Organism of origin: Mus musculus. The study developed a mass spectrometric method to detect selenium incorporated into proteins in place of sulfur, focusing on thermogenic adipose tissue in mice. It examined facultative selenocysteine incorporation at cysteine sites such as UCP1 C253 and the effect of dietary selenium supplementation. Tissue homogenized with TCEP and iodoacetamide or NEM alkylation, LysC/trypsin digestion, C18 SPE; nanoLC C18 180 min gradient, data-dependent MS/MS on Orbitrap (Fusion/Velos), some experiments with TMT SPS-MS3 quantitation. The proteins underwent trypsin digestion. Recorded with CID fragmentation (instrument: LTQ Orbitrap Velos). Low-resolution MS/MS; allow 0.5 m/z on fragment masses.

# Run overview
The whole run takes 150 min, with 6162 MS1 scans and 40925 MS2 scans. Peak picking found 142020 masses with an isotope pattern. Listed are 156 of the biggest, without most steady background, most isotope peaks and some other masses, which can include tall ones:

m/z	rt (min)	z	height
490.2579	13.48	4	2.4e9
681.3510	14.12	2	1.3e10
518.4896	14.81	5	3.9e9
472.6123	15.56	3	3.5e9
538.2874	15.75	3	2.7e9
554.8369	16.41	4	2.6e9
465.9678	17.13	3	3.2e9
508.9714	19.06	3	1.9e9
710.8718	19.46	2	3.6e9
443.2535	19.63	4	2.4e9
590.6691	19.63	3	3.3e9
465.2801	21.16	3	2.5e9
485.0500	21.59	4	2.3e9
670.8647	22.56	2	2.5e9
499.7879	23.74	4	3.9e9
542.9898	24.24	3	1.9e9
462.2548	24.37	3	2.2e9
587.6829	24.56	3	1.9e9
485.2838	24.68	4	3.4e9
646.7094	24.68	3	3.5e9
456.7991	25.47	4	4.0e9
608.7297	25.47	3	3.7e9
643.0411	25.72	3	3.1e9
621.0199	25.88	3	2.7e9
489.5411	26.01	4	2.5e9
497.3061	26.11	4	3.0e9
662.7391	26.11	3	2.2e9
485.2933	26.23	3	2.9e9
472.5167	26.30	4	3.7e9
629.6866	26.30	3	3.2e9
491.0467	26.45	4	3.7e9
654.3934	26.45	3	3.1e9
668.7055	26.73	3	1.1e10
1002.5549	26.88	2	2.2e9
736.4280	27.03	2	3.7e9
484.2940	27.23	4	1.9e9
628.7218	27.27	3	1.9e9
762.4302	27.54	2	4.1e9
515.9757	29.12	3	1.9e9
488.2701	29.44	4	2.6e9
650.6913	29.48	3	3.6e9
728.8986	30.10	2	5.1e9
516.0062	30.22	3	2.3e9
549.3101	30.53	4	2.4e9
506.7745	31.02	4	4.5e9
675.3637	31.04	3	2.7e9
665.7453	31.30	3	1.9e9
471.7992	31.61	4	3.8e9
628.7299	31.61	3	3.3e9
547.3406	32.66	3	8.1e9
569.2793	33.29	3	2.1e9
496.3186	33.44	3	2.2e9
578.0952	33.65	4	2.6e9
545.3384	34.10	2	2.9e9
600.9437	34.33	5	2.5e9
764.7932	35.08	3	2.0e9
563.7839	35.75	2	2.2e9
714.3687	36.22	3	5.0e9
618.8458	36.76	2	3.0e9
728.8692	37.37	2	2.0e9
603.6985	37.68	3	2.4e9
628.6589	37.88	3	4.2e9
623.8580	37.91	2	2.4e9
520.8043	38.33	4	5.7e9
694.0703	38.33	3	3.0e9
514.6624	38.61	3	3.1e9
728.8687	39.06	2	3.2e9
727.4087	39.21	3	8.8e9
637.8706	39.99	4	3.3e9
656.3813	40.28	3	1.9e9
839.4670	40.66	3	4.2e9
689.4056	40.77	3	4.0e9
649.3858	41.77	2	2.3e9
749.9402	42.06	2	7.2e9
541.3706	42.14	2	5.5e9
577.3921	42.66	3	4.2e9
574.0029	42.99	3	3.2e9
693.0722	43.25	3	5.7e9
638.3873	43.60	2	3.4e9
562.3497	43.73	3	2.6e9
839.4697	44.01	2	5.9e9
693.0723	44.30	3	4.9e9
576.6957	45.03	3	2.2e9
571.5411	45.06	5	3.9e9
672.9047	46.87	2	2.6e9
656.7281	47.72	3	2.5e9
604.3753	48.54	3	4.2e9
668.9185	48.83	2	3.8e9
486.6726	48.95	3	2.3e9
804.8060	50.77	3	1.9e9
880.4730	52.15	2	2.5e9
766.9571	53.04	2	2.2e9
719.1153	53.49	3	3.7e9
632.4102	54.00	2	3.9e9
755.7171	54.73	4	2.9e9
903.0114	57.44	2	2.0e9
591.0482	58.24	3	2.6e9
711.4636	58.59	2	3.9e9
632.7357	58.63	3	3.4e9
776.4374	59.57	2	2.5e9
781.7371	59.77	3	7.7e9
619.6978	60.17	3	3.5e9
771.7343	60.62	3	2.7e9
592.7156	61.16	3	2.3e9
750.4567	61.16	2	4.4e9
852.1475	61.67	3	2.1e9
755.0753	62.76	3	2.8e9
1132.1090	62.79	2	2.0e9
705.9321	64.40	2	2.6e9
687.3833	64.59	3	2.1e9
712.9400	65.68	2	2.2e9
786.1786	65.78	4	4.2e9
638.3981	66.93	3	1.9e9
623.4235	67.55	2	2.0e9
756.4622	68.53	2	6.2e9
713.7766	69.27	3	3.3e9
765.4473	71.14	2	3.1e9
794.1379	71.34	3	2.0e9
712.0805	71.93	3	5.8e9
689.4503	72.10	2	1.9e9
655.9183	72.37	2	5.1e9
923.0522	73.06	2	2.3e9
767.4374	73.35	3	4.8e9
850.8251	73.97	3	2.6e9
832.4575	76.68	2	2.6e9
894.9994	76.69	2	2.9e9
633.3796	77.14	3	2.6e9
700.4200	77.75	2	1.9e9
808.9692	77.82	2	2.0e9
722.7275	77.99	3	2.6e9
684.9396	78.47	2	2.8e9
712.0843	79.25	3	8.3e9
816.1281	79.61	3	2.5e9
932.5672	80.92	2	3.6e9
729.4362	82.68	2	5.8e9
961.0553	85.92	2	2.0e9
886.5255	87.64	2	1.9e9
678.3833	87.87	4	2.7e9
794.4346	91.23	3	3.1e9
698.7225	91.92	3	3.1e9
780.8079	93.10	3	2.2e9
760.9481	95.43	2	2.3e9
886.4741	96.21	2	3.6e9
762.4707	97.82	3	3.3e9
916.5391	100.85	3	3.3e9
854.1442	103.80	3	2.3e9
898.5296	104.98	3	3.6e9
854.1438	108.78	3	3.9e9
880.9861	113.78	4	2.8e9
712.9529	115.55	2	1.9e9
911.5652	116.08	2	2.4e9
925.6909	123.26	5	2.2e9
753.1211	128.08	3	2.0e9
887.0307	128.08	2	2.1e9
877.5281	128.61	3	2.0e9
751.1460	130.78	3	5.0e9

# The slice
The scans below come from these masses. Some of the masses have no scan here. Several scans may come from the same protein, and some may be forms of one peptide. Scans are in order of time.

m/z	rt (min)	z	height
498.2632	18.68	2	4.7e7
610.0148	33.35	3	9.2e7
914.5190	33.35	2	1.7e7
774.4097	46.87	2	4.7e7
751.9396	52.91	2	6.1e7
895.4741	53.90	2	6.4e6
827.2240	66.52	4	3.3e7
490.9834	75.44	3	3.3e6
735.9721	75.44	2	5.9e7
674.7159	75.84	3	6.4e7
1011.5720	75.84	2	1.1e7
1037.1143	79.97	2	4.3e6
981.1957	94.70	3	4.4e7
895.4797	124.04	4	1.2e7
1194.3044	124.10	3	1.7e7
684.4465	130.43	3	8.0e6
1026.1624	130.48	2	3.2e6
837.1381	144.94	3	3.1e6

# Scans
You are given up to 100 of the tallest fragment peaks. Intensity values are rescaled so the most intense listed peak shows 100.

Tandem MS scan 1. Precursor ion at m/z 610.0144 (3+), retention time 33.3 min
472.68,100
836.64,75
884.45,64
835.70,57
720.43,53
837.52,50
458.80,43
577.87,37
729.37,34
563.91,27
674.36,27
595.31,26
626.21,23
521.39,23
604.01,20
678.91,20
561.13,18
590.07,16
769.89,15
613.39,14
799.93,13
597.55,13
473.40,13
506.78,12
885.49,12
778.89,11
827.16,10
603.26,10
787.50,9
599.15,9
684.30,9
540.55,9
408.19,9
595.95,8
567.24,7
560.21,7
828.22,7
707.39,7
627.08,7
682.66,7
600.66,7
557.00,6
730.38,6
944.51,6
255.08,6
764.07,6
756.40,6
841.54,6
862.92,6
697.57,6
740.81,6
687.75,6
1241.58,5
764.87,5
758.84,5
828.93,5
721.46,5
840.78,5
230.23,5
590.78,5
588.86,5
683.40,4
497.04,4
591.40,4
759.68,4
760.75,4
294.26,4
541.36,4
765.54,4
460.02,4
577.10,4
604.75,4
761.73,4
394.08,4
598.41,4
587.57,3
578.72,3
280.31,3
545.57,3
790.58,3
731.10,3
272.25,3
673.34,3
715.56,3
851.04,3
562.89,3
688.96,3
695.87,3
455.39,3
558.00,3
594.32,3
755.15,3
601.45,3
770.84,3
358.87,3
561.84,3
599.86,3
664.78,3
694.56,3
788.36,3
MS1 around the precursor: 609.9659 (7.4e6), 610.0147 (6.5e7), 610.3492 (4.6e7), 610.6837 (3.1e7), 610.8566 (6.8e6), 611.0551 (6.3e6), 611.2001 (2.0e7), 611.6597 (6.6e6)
Identified fragments: y2 +PR at 272.25; y5 +MTV at 603.26; y6 +A at 674.36; y8 +PI at 884.45; y10 +C[Nethylmaleimide]E at 1241.58; b2++ +[TMT6plex]-K[TMT6plex]C[Nethylmaleimide] at 408.19; b3 +E at 944.51; b3++ at 472.68; b4++ +P at 521.39; b5++ +I at 577.87; b6++ +A at 613.39; b7++ +M at 678.91; b8++ +T at 729.37; b9++ +V at 778.89; b8-H2O++ at 720.43; b9-H2O++ at 769.89; y7 or a2 at 787.50; precursor-H2O+++ at 604.01; y8 13C at 885.49
Assignment: [TMT6plex]-K[TMT6plex]C[Nethylmaleimide]EPIAMTVPR (high)
From: Coronin-1A (Coro1a, O89053)

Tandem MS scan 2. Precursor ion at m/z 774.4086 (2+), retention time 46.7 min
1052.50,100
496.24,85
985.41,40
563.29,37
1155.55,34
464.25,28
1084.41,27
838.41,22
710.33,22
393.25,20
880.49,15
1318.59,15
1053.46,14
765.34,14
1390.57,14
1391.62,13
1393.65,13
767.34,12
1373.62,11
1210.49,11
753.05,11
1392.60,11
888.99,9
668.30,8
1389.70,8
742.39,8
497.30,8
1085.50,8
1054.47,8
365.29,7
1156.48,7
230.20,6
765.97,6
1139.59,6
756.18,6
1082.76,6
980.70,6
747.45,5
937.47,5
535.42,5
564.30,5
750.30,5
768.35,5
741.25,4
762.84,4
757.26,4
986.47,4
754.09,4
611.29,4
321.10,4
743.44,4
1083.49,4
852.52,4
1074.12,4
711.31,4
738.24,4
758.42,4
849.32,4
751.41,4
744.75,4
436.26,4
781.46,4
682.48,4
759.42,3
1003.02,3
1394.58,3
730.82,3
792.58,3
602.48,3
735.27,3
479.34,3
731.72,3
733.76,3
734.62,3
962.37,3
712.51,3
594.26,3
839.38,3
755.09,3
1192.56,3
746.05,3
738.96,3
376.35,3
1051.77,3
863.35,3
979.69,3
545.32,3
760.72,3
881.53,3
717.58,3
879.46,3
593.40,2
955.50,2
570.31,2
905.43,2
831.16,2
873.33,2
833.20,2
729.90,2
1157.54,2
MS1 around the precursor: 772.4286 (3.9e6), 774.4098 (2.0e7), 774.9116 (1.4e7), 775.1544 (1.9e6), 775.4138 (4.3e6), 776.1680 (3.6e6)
Identified fragments: y4 at 496.24; y5 +D at 611.29; y6 +G at 668.30; y8 +GL at 838.41; y9 +F at 985.41; y10 +V at 1084.41; y11 +A at 1155.55; b1 +[TMT6plex]-Y at 393.25; b2 +A at 464.25; b3 +V at 563.29; b4 +F at 710.33; b5 +G at 767.34; b6 +L at 880.49; b7 +G at 937.47; b8 +D at 1052.50; b9 +S at 1139.59; b10 +A at 1210.49; b11 +Y at 1373.62; y2-NH3 at 321.10; y5-NH3 at 594.26; b3-H2O at 545.32; b10-H2O at 1192.56; a1 at 365.29; a2 at 436.26; a6 at 852.52; precursor-H2O++ at 765.34; y4 13C at 497.30; b3 13C at 564.30; b4 13C at 711.31; b5 13C at 768.35; y8 13C at 839.38; b6 13C at 881.53; y9 13C at 986.47; b8 13C at 1053.46; y10 13C at 1085.50; y11 13C at 1156.48
Assignment: [TMT6plex]-YAVFGLGDSAYR (high)
From: S-adenosyl-L-methionine-dependent tRNA 4-demethylwyosine synthase TYW1 (Tyw1, Q8BJM7)

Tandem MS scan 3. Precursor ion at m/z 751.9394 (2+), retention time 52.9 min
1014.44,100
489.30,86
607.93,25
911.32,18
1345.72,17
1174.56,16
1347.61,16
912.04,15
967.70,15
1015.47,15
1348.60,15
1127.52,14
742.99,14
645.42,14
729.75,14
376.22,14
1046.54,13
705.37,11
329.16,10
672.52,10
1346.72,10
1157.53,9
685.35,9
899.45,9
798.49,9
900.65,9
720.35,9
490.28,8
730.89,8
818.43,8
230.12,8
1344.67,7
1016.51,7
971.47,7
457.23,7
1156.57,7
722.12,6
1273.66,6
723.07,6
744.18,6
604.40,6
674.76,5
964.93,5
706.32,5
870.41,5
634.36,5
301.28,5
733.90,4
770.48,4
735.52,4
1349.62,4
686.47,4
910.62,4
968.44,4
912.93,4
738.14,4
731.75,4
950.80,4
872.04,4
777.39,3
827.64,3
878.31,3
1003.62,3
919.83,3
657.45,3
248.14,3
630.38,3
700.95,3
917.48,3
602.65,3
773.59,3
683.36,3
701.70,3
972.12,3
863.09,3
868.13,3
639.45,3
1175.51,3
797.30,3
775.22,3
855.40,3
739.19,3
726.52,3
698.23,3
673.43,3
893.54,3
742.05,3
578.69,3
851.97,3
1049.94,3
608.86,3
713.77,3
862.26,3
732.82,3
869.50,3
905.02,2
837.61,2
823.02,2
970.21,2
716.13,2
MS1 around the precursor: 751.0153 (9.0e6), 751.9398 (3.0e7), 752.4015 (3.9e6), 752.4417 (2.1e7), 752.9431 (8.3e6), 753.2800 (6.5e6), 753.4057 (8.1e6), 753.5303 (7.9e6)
Identified fragments: y1 +K[TMT6plex] at 376.22; y2 +I at 489.30; y3 +D at 604.40; y4 +T at 705.37; y5 +L at 818.43; y6 +C[Nethylmaleimide] at 1046.54; y7 +Q at 1174.56; b1 +[TMT6plex]-V at 329.16; b2 +Q at 457.23; b3 +C[Nethylmaleimide] at 685.35; b4 +L at 798.49; b5 +T at 899.45; b6 +D at 1014.44; b7 +I at 1127.52; y7-H2O at 1156.57; y7-NH3 at 1157.53; a1 at 301.28; precursor-H2O++ at 742.99; y2 13C at 490.28; b3 13C at 686.47; y4 13C at 706.32; b6 13C at 1015.47; y7 13C at 1175.51
Assignment: [TMT6plex]-VQC[Nethylmaleimide]LTDIK[TMT6plex] (high)
From: Phosphatidate phosphatase LPIN1 (Lpin1, Q91ZP3)

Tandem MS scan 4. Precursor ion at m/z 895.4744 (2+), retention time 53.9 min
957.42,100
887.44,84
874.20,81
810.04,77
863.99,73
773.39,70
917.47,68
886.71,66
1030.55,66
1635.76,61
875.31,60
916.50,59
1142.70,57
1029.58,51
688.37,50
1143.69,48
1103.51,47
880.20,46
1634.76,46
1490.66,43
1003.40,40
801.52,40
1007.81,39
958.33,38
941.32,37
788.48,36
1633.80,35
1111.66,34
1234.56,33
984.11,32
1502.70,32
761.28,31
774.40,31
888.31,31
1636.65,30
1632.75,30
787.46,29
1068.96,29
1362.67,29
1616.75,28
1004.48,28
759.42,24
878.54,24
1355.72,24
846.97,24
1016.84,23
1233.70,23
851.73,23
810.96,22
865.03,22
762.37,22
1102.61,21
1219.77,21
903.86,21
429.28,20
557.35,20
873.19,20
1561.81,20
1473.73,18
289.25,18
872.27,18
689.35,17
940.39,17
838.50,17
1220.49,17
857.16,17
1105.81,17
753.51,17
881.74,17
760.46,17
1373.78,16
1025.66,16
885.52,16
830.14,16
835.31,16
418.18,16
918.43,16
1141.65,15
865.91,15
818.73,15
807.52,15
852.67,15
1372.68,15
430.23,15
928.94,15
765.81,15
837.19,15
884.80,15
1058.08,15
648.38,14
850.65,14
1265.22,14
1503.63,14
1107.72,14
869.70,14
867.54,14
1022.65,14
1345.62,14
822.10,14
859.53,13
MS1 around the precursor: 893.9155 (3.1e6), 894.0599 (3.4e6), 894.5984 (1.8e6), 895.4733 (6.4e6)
Identified fragments: y2 +NR at 289.25; y3 +E at 418.18; y5 +TE at 648.38; y6 +L at 761.28; y8 +EI at 1003.40; y9 +V at 1102.61; y10 +M at 1233.70; b2 +[TMT6plex]-AQ at 429.28; b3 +Q at 557.35; b4 +M at 688.37; b5 +V at 787.46; b6 +E at 916.50; b7 +I at 1029.58; b8 +L at 1142.70; b10 +TE at 1372.68; b10-NH3 at 1355.72; a5 at 759.42; precursor-H2O++ at 886.71; precursor-NH3++ at 887.44; b4 13C at 689.35; y8 13C at 1004.48; b8 13C at 1143.69
Assignment: [TMT6plex]-AQQMVEILTEENR (high)
From: Angiomotin-like protein 1 (Amotl1, Q9D4H4)

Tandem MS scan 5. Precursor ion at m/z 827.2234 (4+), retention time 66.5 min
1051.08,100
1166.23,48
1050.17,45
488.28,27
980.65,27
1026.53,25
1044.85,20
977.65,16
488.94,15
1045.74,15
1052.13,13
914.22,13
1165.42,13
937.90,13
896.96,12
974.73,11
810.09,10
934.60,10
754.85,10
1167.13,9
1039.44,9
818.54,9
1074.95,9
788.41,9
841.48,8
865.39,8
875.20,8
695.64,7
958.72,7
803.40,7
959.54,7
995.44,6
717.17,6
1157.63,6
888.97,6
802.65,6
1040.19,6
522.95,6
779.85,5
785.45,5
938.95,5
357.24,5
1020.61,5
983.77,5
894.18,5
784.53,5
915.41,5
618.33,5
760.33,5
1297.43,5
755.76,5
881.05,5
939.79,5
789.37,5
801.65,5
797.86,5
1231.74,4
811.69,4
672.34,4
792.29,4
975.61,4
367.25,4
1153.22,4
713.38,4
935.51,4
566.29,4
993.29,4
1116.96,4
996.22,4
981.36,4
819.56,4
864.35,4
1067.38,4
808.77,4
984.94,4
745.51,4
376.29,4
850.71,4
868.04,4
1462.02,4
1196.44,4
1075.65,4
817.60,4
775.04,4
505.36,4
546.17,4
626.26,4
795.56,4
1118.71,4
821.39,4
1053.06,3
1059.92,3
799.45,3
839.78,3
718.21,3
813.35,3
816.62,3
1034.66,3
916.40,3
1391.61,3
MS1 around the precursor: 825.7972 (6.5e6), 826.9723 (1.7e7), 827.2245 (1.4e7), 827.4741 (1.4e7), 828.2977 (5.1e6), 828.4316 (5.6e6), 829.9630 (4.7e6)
Identified fragments: y1 +K[TMT6plex] at 376.29; y2 +E at 505.36; y3 +I at 618.33; y11++ at 1039.44; y12++ +A at 1074.95; y13+++ +L at 754.85; y17+++ at 914.22; y18+++ +A at 937.90; y19+++ +Q at 980.65; b1 +[TMT6plex]-H at 367.25; b3 +QA at 566.29; b4 +F at 713.38; b8 at 1157.63; b14++ at 1051.08; b16++ +LD at 1165.42; b18+++ +K[TMT6plex]I at 934.60; b19+++ +E at 977.65; b7-H2O at 1026.53; y2-NH3 or y4++ at 488.28
Assignment: [TMT6plex]-HQAFMAELASNK[TMT6plex]EWLDK[TMT6plex]IEK[TMT6plex] isolated at M+1 (medium) / [TMT6plex]-HQAFMAELASN[Deamidated]K[TMT6plex]EWLDK[TMT6plex]IEK[TMT6plex] (very low)
From: Spectrin beta chain, non-erythrocytic 1 (Sptbn1, Q62261)

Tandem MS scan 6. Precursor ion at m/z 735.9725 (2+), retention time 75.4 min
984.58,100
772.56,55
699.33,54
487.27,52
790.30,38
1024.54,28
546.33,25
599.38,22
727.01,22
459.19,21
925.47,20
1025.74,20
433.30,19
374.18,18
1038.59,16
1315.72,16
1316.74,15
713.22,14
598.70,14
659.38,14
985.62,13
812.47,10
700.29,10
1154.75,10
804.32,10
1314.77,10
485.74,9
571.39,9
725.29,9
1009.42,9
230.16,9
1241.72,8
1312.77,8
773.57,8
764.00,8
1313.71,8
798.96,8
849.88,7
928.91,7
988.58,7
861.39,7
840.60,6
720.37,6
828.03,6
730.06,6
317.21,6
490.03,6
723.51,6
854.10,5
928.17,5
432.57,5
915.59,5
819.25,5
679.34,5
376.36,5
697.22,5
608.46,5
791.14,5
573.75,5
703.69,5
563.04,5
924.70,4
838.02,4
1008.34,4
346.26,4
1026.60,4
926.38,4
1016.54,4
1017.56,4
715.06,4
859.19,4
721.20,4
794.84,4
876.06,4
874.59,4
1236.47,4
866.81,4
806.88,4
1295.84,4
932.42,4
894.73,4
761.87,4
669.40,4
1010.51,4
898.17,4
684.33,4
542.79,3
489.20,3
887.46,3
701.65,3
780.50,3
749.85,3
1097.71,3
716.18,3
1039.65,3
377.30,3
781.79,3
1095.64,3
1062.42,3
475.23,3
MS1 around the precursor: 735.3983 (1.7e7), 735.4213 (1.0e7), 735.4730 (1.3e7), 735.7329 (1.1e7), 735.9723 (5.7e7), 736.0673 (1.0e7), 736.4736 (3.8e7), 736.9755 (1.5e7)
Identified fragments: y1 +K[TMT6plex] at 376.36; y2 +G at 433.30; y3 +L at 546.33; y4 +I at 659.38; y5 +L at 772.56; y6 +D at 887.46; y7 +P at 984.58; y8 +L at 1097.71; y9 +G at 1154.75; b1 +[TMT6plex]-S at 317.21; b2 +G at 374.18; b3 +L at 487.27; b5 +PD at 699.33; b6 +L at 812.47; b7 +I at 925.47; b8 +L at 1038.59; b9 +G at 1095.64; a2 at 346.26; a3 at 459.19; precursor-H2O++ at 727.01; b5 13C at 700.29; y5 13C at 773.57; b7 13C at 926.38; y7 13C at 985.62; b8 13C at 1039.65
Assignment: [TMT6plex]-SGLPDLILGK[TMT6plex] (high)
From: Epidermal growth factor receptor substrate 15 (Eps15, P42567)

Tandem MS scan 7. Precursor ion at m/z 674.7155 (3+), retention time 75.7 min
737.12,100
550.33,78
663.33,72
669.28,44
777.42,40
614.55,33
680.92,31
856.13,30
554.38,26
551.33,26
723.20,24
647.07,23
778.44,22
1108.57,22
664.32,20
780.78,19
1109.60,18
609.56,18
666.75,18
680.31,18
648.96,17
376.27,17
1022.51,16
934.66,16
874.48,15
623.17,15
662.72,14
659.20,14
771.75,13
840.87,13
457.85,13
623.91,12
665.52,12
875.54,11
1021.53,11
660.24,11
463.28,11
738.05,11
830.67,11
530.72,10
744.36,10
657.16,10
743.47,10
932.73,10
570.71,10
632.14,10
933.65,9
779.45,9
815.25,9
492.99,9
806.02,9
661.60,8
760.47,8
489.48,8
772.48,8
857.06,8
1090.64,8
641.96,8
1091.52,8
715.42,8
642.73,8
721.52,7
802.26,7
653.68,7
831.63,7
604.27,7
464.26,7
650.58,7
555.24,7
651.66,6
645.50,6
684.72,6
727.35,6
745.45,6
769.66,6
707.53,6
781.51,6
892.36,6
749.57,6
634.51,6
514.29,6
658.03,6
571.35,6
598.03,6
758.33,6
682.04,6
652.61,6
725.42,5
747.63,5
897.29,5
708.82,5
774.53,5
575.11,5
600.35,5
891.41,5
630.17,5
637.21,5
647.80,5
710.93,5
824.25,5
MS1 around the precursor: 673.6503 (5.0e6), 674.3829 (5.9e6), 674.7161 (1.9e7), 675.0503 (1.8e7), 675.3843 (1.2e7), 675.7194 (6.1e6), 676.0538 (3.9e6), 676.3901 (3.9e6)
Identified fragments: y1 +K[TMT6plex] at 376.27; y2 +S at 463.28; y3 +S at 550.33; y4 +I at 663.33; y5 +N at 777.42; y6++ +H at 457.85; y12++ at 840.87; b4 at 743.47; b5 +M at 874.48; b6 +F at 1021.53; b7 +S at 1108.57; b9++ +HN at 680.31; b10++ +I at 737.12; b4-H2O at 725.42; b8-H2O++ at 614.55; y3 13C at 551.33; y4 13C at 664.32; y5 13C at 778.44; b7 13C at 1109.60
Assignment: [TMT6plex]-IWTLMFSHNISSK[TMT6plex] (high)
From: 1-acylglycerol-3-phosphate O-acyltransferase ABHD5 (Abhd5, Q9DBL9)

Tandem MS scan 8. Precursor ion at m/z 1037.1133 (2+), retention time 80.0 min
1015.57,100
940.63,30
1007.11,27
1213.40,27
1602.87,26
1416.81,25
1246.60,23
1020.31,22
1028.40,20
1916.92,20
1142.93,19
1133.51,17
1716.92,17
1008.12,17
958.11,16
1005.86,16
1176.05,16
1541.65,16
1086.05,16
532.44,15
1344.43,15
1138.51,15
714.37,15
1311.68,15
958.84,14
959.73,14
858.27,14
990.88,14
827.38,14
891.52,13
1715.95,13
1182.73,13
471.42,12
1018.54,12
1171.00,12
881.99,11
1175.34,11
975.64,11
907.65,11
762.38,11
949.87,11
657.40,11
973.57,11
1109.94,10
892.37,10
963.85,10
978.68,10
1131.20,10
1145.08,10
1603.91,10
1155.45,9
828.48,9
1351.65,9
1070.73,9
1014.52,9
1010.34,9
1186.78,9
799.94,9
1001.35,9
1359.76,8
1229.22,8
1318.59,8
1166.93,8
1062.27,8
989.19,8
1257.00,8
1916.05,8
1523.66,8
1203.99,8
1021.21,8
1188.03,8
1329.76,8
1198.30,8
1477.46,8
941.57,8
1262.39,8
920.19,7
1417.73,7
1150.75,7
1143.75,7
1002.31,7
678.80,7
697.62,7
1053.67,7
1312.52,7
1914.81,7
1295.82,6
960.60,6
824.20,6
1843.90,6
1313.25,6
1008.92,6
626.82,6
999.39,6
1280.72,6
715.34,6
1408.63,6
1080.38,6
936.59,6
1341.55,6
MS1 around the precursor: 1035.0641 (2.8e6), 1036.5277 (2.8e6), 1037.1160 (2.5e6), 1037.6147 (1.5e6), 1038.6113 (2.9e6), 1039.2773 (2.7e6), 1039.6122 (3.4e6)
Identified fragments: y2 +K[TMT6plex]R at 532.44; y4 +TE at 762.38; y5 +E at 891.52; y6 +E at 1020.31; y7 +I at 1133.51; y8 +L at 1246.60; y9 +L at 1359.76; y10 +G at 1416.81; y11 +W at 1602.87; y12 +L at 1715.95; b2 +[TMT6plex]-QL at 471.42; b3 +W at 657.40; b4 +G at 714.37; b5 +L at 827.38; b6 +L at 940.63; b7 +I at 1053.67; b8 +E at 1182.73; b9 +E at 1311.68; b11 +TE at 1541.65; b11-H2O at 1523.66; b4 13C at 715.34; b5 13C at 828.48; b6 13C at 941.57; y6 13C at 1021.21; b9 13C at 1312.52; y10 13C at 1417.73; y11 13C at 1603.91
Assignment: [TMT6plex]-QLWGLLIEETEK[TMT6plex]R (high)
From: Spectrin beta chain, non-erythrocytic 1 (Sptbn1, Q62261)

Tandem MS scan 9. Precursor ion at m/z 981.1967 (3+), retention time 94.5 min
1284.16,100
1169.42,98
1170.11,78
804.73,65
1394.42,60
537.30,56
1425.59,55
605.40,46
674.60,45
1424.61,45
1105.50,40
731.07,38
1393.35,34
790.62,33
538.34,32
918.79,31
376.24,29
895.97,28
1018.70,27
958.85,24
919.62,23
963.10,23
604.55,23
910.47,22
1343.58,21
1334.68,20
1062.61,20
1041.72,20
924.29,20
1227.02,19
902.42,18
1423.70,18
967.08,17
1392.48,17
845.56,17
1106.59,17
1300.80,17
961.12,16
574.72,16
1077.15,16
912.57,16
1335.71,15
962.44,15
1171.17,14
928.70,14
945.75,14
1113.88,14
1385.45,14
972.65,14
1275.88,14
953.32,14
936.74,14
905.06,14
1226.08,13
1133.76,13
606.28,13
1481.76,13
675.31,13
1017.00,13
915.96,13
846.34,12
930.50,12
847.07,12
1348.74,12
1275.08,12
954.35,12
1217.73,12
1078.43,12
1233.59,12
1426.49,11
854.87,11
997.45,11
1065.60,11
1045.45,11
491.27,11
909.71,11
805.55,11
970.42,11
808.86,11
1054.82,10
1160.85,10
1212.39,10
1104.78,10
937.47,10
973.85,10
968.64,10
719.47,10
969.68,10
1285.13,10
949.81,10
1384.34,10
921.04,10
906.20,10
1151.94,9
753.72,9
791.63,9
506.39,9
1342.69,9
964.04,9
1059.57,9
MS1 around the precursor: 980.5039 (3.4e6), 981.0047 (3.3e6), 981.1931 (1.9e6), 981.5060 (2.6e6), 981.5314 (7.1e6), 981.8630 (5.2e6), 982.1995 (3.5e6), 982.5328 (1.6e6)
Identified fragments: y1 +K[TMT6plex] at 376.24; y2 +D at 491.27; y3 +L at 604.55; y4 +D at 719.47; y6 +C[Nethylmaleimide]A at 1018.70; y7 +S at 1105.50; y8 +Q at 1233.59; y9 +T at 1334.68; y10 +F at 1481.76; y15++ at 1133.76; y16++ +A at 1169.42; b3 +[TMT6plex]-LFD at 605.40; b6++ +ANK[TMT6plex] at 574.72; b8++ +AE at 674.60; b9++ +L at 731.07; b10++ +F at 804.73; y5 or b5 at 790.62; b3 13C at 606.28; y7 13C at 1106.59; y9 13C at 1335.71
Assignment: [TMT6plex]-LFDANK[TMT6plex]AELFTQSC[Nethylmaleimide]ADLDK[TMT6plex] (high)
From: Spectrin beta chain, non-erythrocytic 1 (Sptbn1, Q62261)

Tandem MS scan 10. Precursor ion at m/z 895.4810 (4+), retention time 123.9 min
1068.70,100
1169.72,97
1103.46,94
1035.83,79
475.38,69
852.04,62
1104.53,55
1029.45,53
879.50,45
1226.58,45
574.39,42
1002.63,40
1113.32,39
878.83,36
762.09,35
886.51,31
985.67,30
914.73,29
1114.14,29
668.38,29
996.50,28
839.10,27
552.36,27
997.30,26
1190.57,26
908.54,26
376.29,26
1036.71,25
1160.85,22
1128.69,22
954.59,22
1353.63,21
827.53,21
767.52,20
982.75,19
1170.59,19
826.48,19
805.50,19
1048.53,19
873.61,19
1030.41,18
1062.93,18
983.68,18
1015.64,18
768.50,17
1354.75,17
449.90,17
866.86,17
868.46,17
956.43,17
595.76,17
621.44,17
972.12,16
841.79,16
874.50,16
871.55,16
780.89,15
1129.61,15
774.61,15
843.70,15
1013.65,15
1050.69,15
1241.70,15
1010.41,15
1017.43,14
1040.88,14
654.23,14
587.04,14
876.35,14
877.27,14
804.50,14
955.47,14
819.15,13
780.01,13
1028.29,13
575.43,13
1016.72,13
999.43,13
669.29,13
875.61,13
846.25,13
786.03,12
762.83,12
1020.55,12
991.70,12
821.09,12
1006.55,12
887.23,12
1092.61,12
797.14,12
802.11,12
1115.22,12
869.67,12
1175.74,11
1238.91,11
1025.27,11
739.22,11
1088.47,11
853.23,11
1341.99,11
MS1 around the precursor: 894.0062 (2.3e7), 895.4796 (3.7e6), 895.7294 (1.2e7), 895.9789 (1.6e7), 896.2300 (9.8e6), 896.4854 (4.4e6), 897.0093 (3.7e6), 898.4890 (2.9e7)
Identified fragments: y1 +K[TMT6plex] at 376.29; y2 +V at 475.38; y3 +V at 574.39; y7 at 1013.65; y8 +D at 1128.69; y9 +I at 1241.70; y12++ +PAI at 762.09; y16++ at 985.67; y20++ at 1238.91; b5 at 805.50; b8 +QAV at 1103.46; b9 +S at 1190.57; b10 +Y at 1353.63; b14++ at 914.73; b15++ +D at 972.12; b16++ +N at 1029.45; b18++ +PA at 1113.32; b19++ +I at 1169.72; b20++ +I at 1226.58; b17-H2O++ at 1068.70; y3 13C at 575.43; b8 13C at 1104.53; y8 13C at 1129.61
Assignment: [TMT6plex]-DAFLEQAVSYQQFADNPAIIDDPNLVVK[TMT6plex] (high)
From: Phosphatidate phosphatase LPIN1 (Lpin1, Q91ZP3)

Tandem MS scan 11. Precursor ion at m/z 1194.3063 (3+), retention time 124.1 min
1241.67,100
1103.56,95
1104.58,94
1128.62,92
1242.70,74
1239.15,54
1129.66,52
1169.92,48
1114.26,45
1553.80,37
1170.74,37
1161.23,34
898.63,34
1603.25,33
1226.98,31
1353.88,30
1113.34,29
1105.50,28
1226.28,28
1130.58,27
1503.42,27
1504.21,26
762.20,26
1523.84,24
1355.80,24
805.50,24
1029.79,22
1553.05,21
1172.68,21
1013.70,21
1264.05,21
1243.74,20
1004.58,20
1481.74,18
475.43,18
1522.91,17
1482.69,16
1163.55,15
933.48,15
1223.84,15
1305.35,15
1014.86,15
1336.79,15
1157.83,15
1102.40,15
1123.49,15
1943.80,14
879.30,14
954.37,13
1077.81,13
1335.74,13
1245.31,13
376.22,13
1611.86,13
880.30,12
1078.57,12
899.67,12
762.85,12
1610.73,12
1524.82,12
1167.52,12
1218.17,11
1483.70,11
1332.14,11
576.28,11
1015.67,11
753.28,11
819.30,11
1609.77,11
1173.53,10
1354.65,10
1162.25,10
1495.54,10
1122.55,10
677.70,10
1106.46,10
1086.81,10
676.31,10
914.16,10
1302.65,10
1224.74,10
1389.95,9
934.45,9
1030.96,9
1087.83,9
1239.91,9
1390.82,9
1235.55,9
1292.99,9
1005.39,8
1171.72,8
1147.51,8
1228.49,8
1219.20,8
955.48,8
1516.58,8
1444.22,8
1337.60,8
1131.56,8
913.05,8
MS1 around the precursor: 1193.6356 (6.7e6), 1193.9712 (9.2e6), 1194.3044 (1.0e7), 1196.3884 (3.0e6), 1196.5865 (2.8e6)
Identified fragments: y1 +K[TMT6plex] at 376.22; y2 +V at 475.43; y6 at 898.63; y7 +D at 1013.70; y8 +D at 1128.62; y9 +I at 1241.67; y12 +PAI at 1522.91; b4 at 676.31; b5 +E at 805.50; b6 +Q at 933.48; b7 +A at 1004.58; b8 +V at 1103.56; b11 +SYQ at 1481.74; b12 +Q at 1609.77; b17++ at 1077.81; b19++ +AI at 1169.92; b20++ +I at 1226.28; b23++ +DDP at 1389.95; b25++ +NL at 1503.42; b26++ +V at 1553.05; y10-H2O at 1336.79; y24-NH3++ at 1444.22; b9-H2O at 1172.68; b10-H2O at 1335.74; b22-H2O++ at 1332.14; b18++ or y18++ at 1113.34; y6 13C at 899.67; b6 13C at 934.45; b7 13C at 1005.39; y7 13C at 1014.86; y8 13C at 1129.66; y9 13C at 1242.70; y10-H2O 13C at 1337.60; b11 13C at 1482.69; b12 13C at 1610.73
Assignment: [TMT6plex]-DAFLEQAVSYQQFADNPAIIDDPNLVVK[TMT6plex] isolated at M+2 (low) / [TMT6plex]-DAFLEQAVSYQQFADN[Deamidated]PAIIDDPNLVVK[TMT6plex] isolated at M+1 (very low) / [TMT6plex]-DAFLEQAVSYQ[Deamidated]QFADNPAIIDDPNLVVK[TMT6plex] isolated at M+1 (very low) / [TMT6plex]-DAFLEQAVSYQQ[Deamidated]FADNPAIIDDPNLVVK[TMT6plex] isolated at M+1 (very low)
From: Phosphatidate phosphatase LPIN1 (Lpin1, Q91ZP3)

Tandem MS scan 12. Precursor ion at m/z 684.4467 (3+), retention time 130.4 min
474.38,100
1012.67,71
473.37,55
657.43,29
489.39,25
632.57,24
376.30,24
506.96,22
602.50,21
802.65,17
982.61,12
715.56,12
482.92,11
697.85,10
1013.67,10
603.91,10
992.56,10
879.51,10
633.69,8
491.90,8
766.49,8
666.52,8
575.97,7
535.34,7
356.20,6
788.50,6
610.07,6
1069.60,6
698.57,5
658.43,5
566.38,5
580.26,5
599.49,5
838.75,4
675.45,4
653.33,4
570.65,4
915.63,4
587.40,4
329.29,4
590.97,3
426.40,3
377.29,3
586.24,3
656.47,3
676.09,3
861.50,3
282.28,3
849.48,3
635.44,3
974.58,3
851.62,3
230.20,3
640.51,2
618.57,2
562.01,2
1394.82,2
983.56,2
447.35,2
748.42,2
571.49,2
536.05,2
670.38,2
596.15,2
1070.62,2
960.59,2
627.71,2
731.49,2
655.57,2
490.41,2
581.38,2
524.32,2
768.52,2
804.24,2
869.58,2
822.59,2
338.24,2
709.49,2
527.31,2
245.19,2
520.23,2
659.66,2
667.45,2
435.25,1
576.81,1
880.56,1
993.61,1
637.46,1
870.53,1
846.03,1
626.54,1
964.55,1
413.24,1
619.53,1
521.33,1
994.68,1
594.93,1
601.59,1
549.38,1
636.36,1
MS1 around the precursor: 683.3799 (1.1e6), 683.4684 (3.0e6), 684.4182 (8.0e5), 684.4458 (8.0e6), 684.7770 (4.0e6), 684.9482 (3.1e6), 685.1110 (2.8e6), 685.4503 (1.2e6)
Identified fragments: y1 +K[TMT6plex] at 376.30; y2 +A at 447.35; y4 +PL at 657.43; y4++ at 329.29; y5 +M at 788.50; y8 +PAL at 1069.60; y8++ at 535.34; b7 at 982.61; b7++ at 491.90; b9++ +PA at 575.97; b10++ +L at 632.57; b11 +M at 1394.82; b14++ +PLA at 838.75; b6-H2O at 851.62; b7-H2O++ at 482.92; y1 13C at 377.29; y4 13C at 658.43; b7 13C at 983.56; y8 13C at 1070.62
Assignment: [TMT6plex]-AIIIQTLPALMPLAK[TMT6plex] (fairly high)
From: Cyclic AMP-dependent transcription factor ATF-6 alpha (Atf6, F6VAN0)

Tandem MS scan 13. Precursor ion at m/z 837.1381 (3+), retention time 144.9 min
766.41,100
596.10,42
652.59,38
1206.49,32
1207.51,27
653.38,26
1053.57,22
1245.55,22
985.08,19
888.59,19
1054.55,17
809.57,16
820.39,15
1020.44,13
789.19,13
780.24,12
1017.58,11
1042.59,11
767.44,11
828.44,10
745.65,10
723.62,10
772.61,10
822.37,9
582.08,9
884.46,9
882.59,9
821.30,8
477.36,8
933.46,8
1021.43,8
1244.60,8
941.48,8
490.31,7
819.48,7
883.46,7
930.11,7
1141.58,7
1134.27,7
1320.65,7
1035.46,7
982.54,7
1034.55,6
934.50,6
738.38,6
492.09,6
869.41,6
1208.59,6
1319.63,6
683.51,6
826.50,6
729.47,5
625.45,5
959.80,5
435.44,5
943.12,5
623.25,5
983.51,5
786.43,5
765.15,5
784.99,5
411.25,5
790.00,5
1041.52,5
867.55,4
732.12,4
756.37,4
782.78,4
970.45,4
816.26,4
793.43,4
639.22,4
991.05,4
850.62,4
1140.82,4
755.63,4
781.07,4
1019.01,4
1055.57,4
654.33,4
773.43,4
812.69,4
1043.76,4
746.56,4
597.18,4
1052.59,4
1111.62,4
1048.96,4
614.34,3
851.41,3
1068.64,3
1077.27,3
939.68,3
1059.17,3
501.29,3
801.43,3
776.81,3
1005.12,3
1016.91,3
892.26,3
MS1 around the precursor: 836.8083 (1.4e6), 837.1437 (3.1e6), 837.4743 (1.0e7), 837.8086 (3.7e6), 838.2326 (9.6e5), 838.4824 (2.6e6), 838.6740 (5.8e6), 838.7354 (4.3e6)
Identified fragments: y2 +TK[TMT6plex] at 477.36; y4 +C[Nethylmaleimide]D at 820.39; y5 +L at 933.46; y6 +S at 1020.44; y7 +W at 1206.49; y8 +I at 1319.63; b3 +[TMT6plex]-TGL at 501.29; b6 +PSA at 756.37; b7 +L at 869.41; b8 +L at 982.54; b9 +A at 1053.57; b10++ +H at 596.10; b11++ +I at 652.59; b12++ +W at 745.65; b13++ +S at 789.19; y4 13C at 821.30; b8 13C at 983.51; y6 13C at 1021.43; b9 13C at 1054.55; y7 13C at 1207.51
Assignment: [TMT6plex]-TGLPSALLAHIWSLC[Nethylmaleimide]DTK[TMT6plex] (high)
From: Epidermal growth factor receptor substrate 15 (Eps15, P42567)

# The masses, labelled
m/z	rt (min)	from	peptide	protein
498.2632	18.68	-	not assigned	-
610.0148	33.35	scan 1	[TMT6plex]-K[TMT6plex]C[Nethylmaleimide]EPIAMTVPR	Coro1a
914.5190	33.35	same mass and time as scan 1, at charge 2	[TMT6plex]-K[TMT6plex]C[Nethylmaleimide]EPIAMTVPR	Coro1a
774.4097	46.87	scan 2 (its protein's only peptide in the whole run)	[TMT6plex]-YAVFGLGDSAYR	Tyw1 (rests on one peptide)
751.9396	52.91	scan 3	[TMT6plex]-VQC[Nethylmaleimide]LTDIK[TMT6plex]	Lpin1
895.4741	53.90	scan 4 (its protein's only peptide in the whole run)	[TMT6plex]-AQQMVEILTEENR	Amotl1 (rests on one peptide)
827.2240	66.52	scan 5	[TMT6plex]-HQAFMAELASNK[TMT6plex]EWLDK[TMT6plex]IEK[TMT6plex] isolated at M+1 (uncertain)	Sptbn1
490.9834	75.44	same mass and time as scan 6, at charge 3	[TMT6plex]-SGLPDLILGK[TMT6plex]	Eps15
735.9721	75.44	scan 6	[TMT6plex]-SGLPDLILGK[TMT6plex]	Eps15
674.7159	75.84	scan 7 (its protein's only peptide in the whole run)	[TMT6plex]-IWTLMFSHNISSK[TMT6plex]	Abhd5 (rests on one peptide)
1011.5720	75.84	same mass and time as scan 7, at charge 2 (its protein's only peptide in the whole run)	[TMT6plex]-IWTLMFSHNISSK[TMT6plex]	Abhd5 (rests on one peptide)
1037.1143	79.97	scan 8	[TMT6plex]-QLWGLLIEETEK[TMT6plex]R	Sptbn1
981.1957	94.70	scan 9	[TMT6plex]-LFDANK[TMT6plex]AELFTQSC[Nethylmaleimide]ADLDK[TMT6plex]	Sptbn1
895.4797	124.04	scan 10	[TMT6plex]-DAFLEQAVSYQQFADNPAIIDDPNLVVK[TMT6plex]	Lpin1
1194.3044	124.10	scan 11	[TMT6plex]-DAFLEQAVSYQQFADNPAIIDDPNLVVK[TMT6plex] isolated at M+2 (uncertain)	Lpin1
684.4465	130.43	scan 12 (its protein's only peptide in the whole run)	[TMT6plex]-AIIIQTLPALMPLAK[TMT6plex]	Atf6 (rests on one peptide)
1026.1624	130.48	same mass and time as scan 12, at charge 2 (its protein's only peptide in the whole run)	[TMT6plex]-AIIIQTLPALMPLAK[TMT6plex]	Atf6 (rests on one peptide)
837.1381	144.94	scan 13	[TMT6plex]-TGLPSALLAHIWSLC[Nethylmaleimide]DTK[TMT6plex]	Eps15

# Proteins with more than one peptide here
- Scans 3, 10 and 11: 2 peptides of Phosphatidate phosphatase LPIN1 (Lpin1, Q91ZP3). These scans cover residues 515-542 and 811-818 of its 924 residues.
- Scans 5, 8 and 9: 3 peptides of Spectrin beta chain, non-erythrocytic 1 (Sptbn1, Q62261). These scans cover residues 1316-1335, 1376-1394 and 1572-1584 of its 2363 residues.
- Scans 6 and 13: 2 peptides of Epidermal growth factor receptor substrate 15 (Eps15, P42567). These scans cover residues 46-55 and 255-272 of its 897 residues.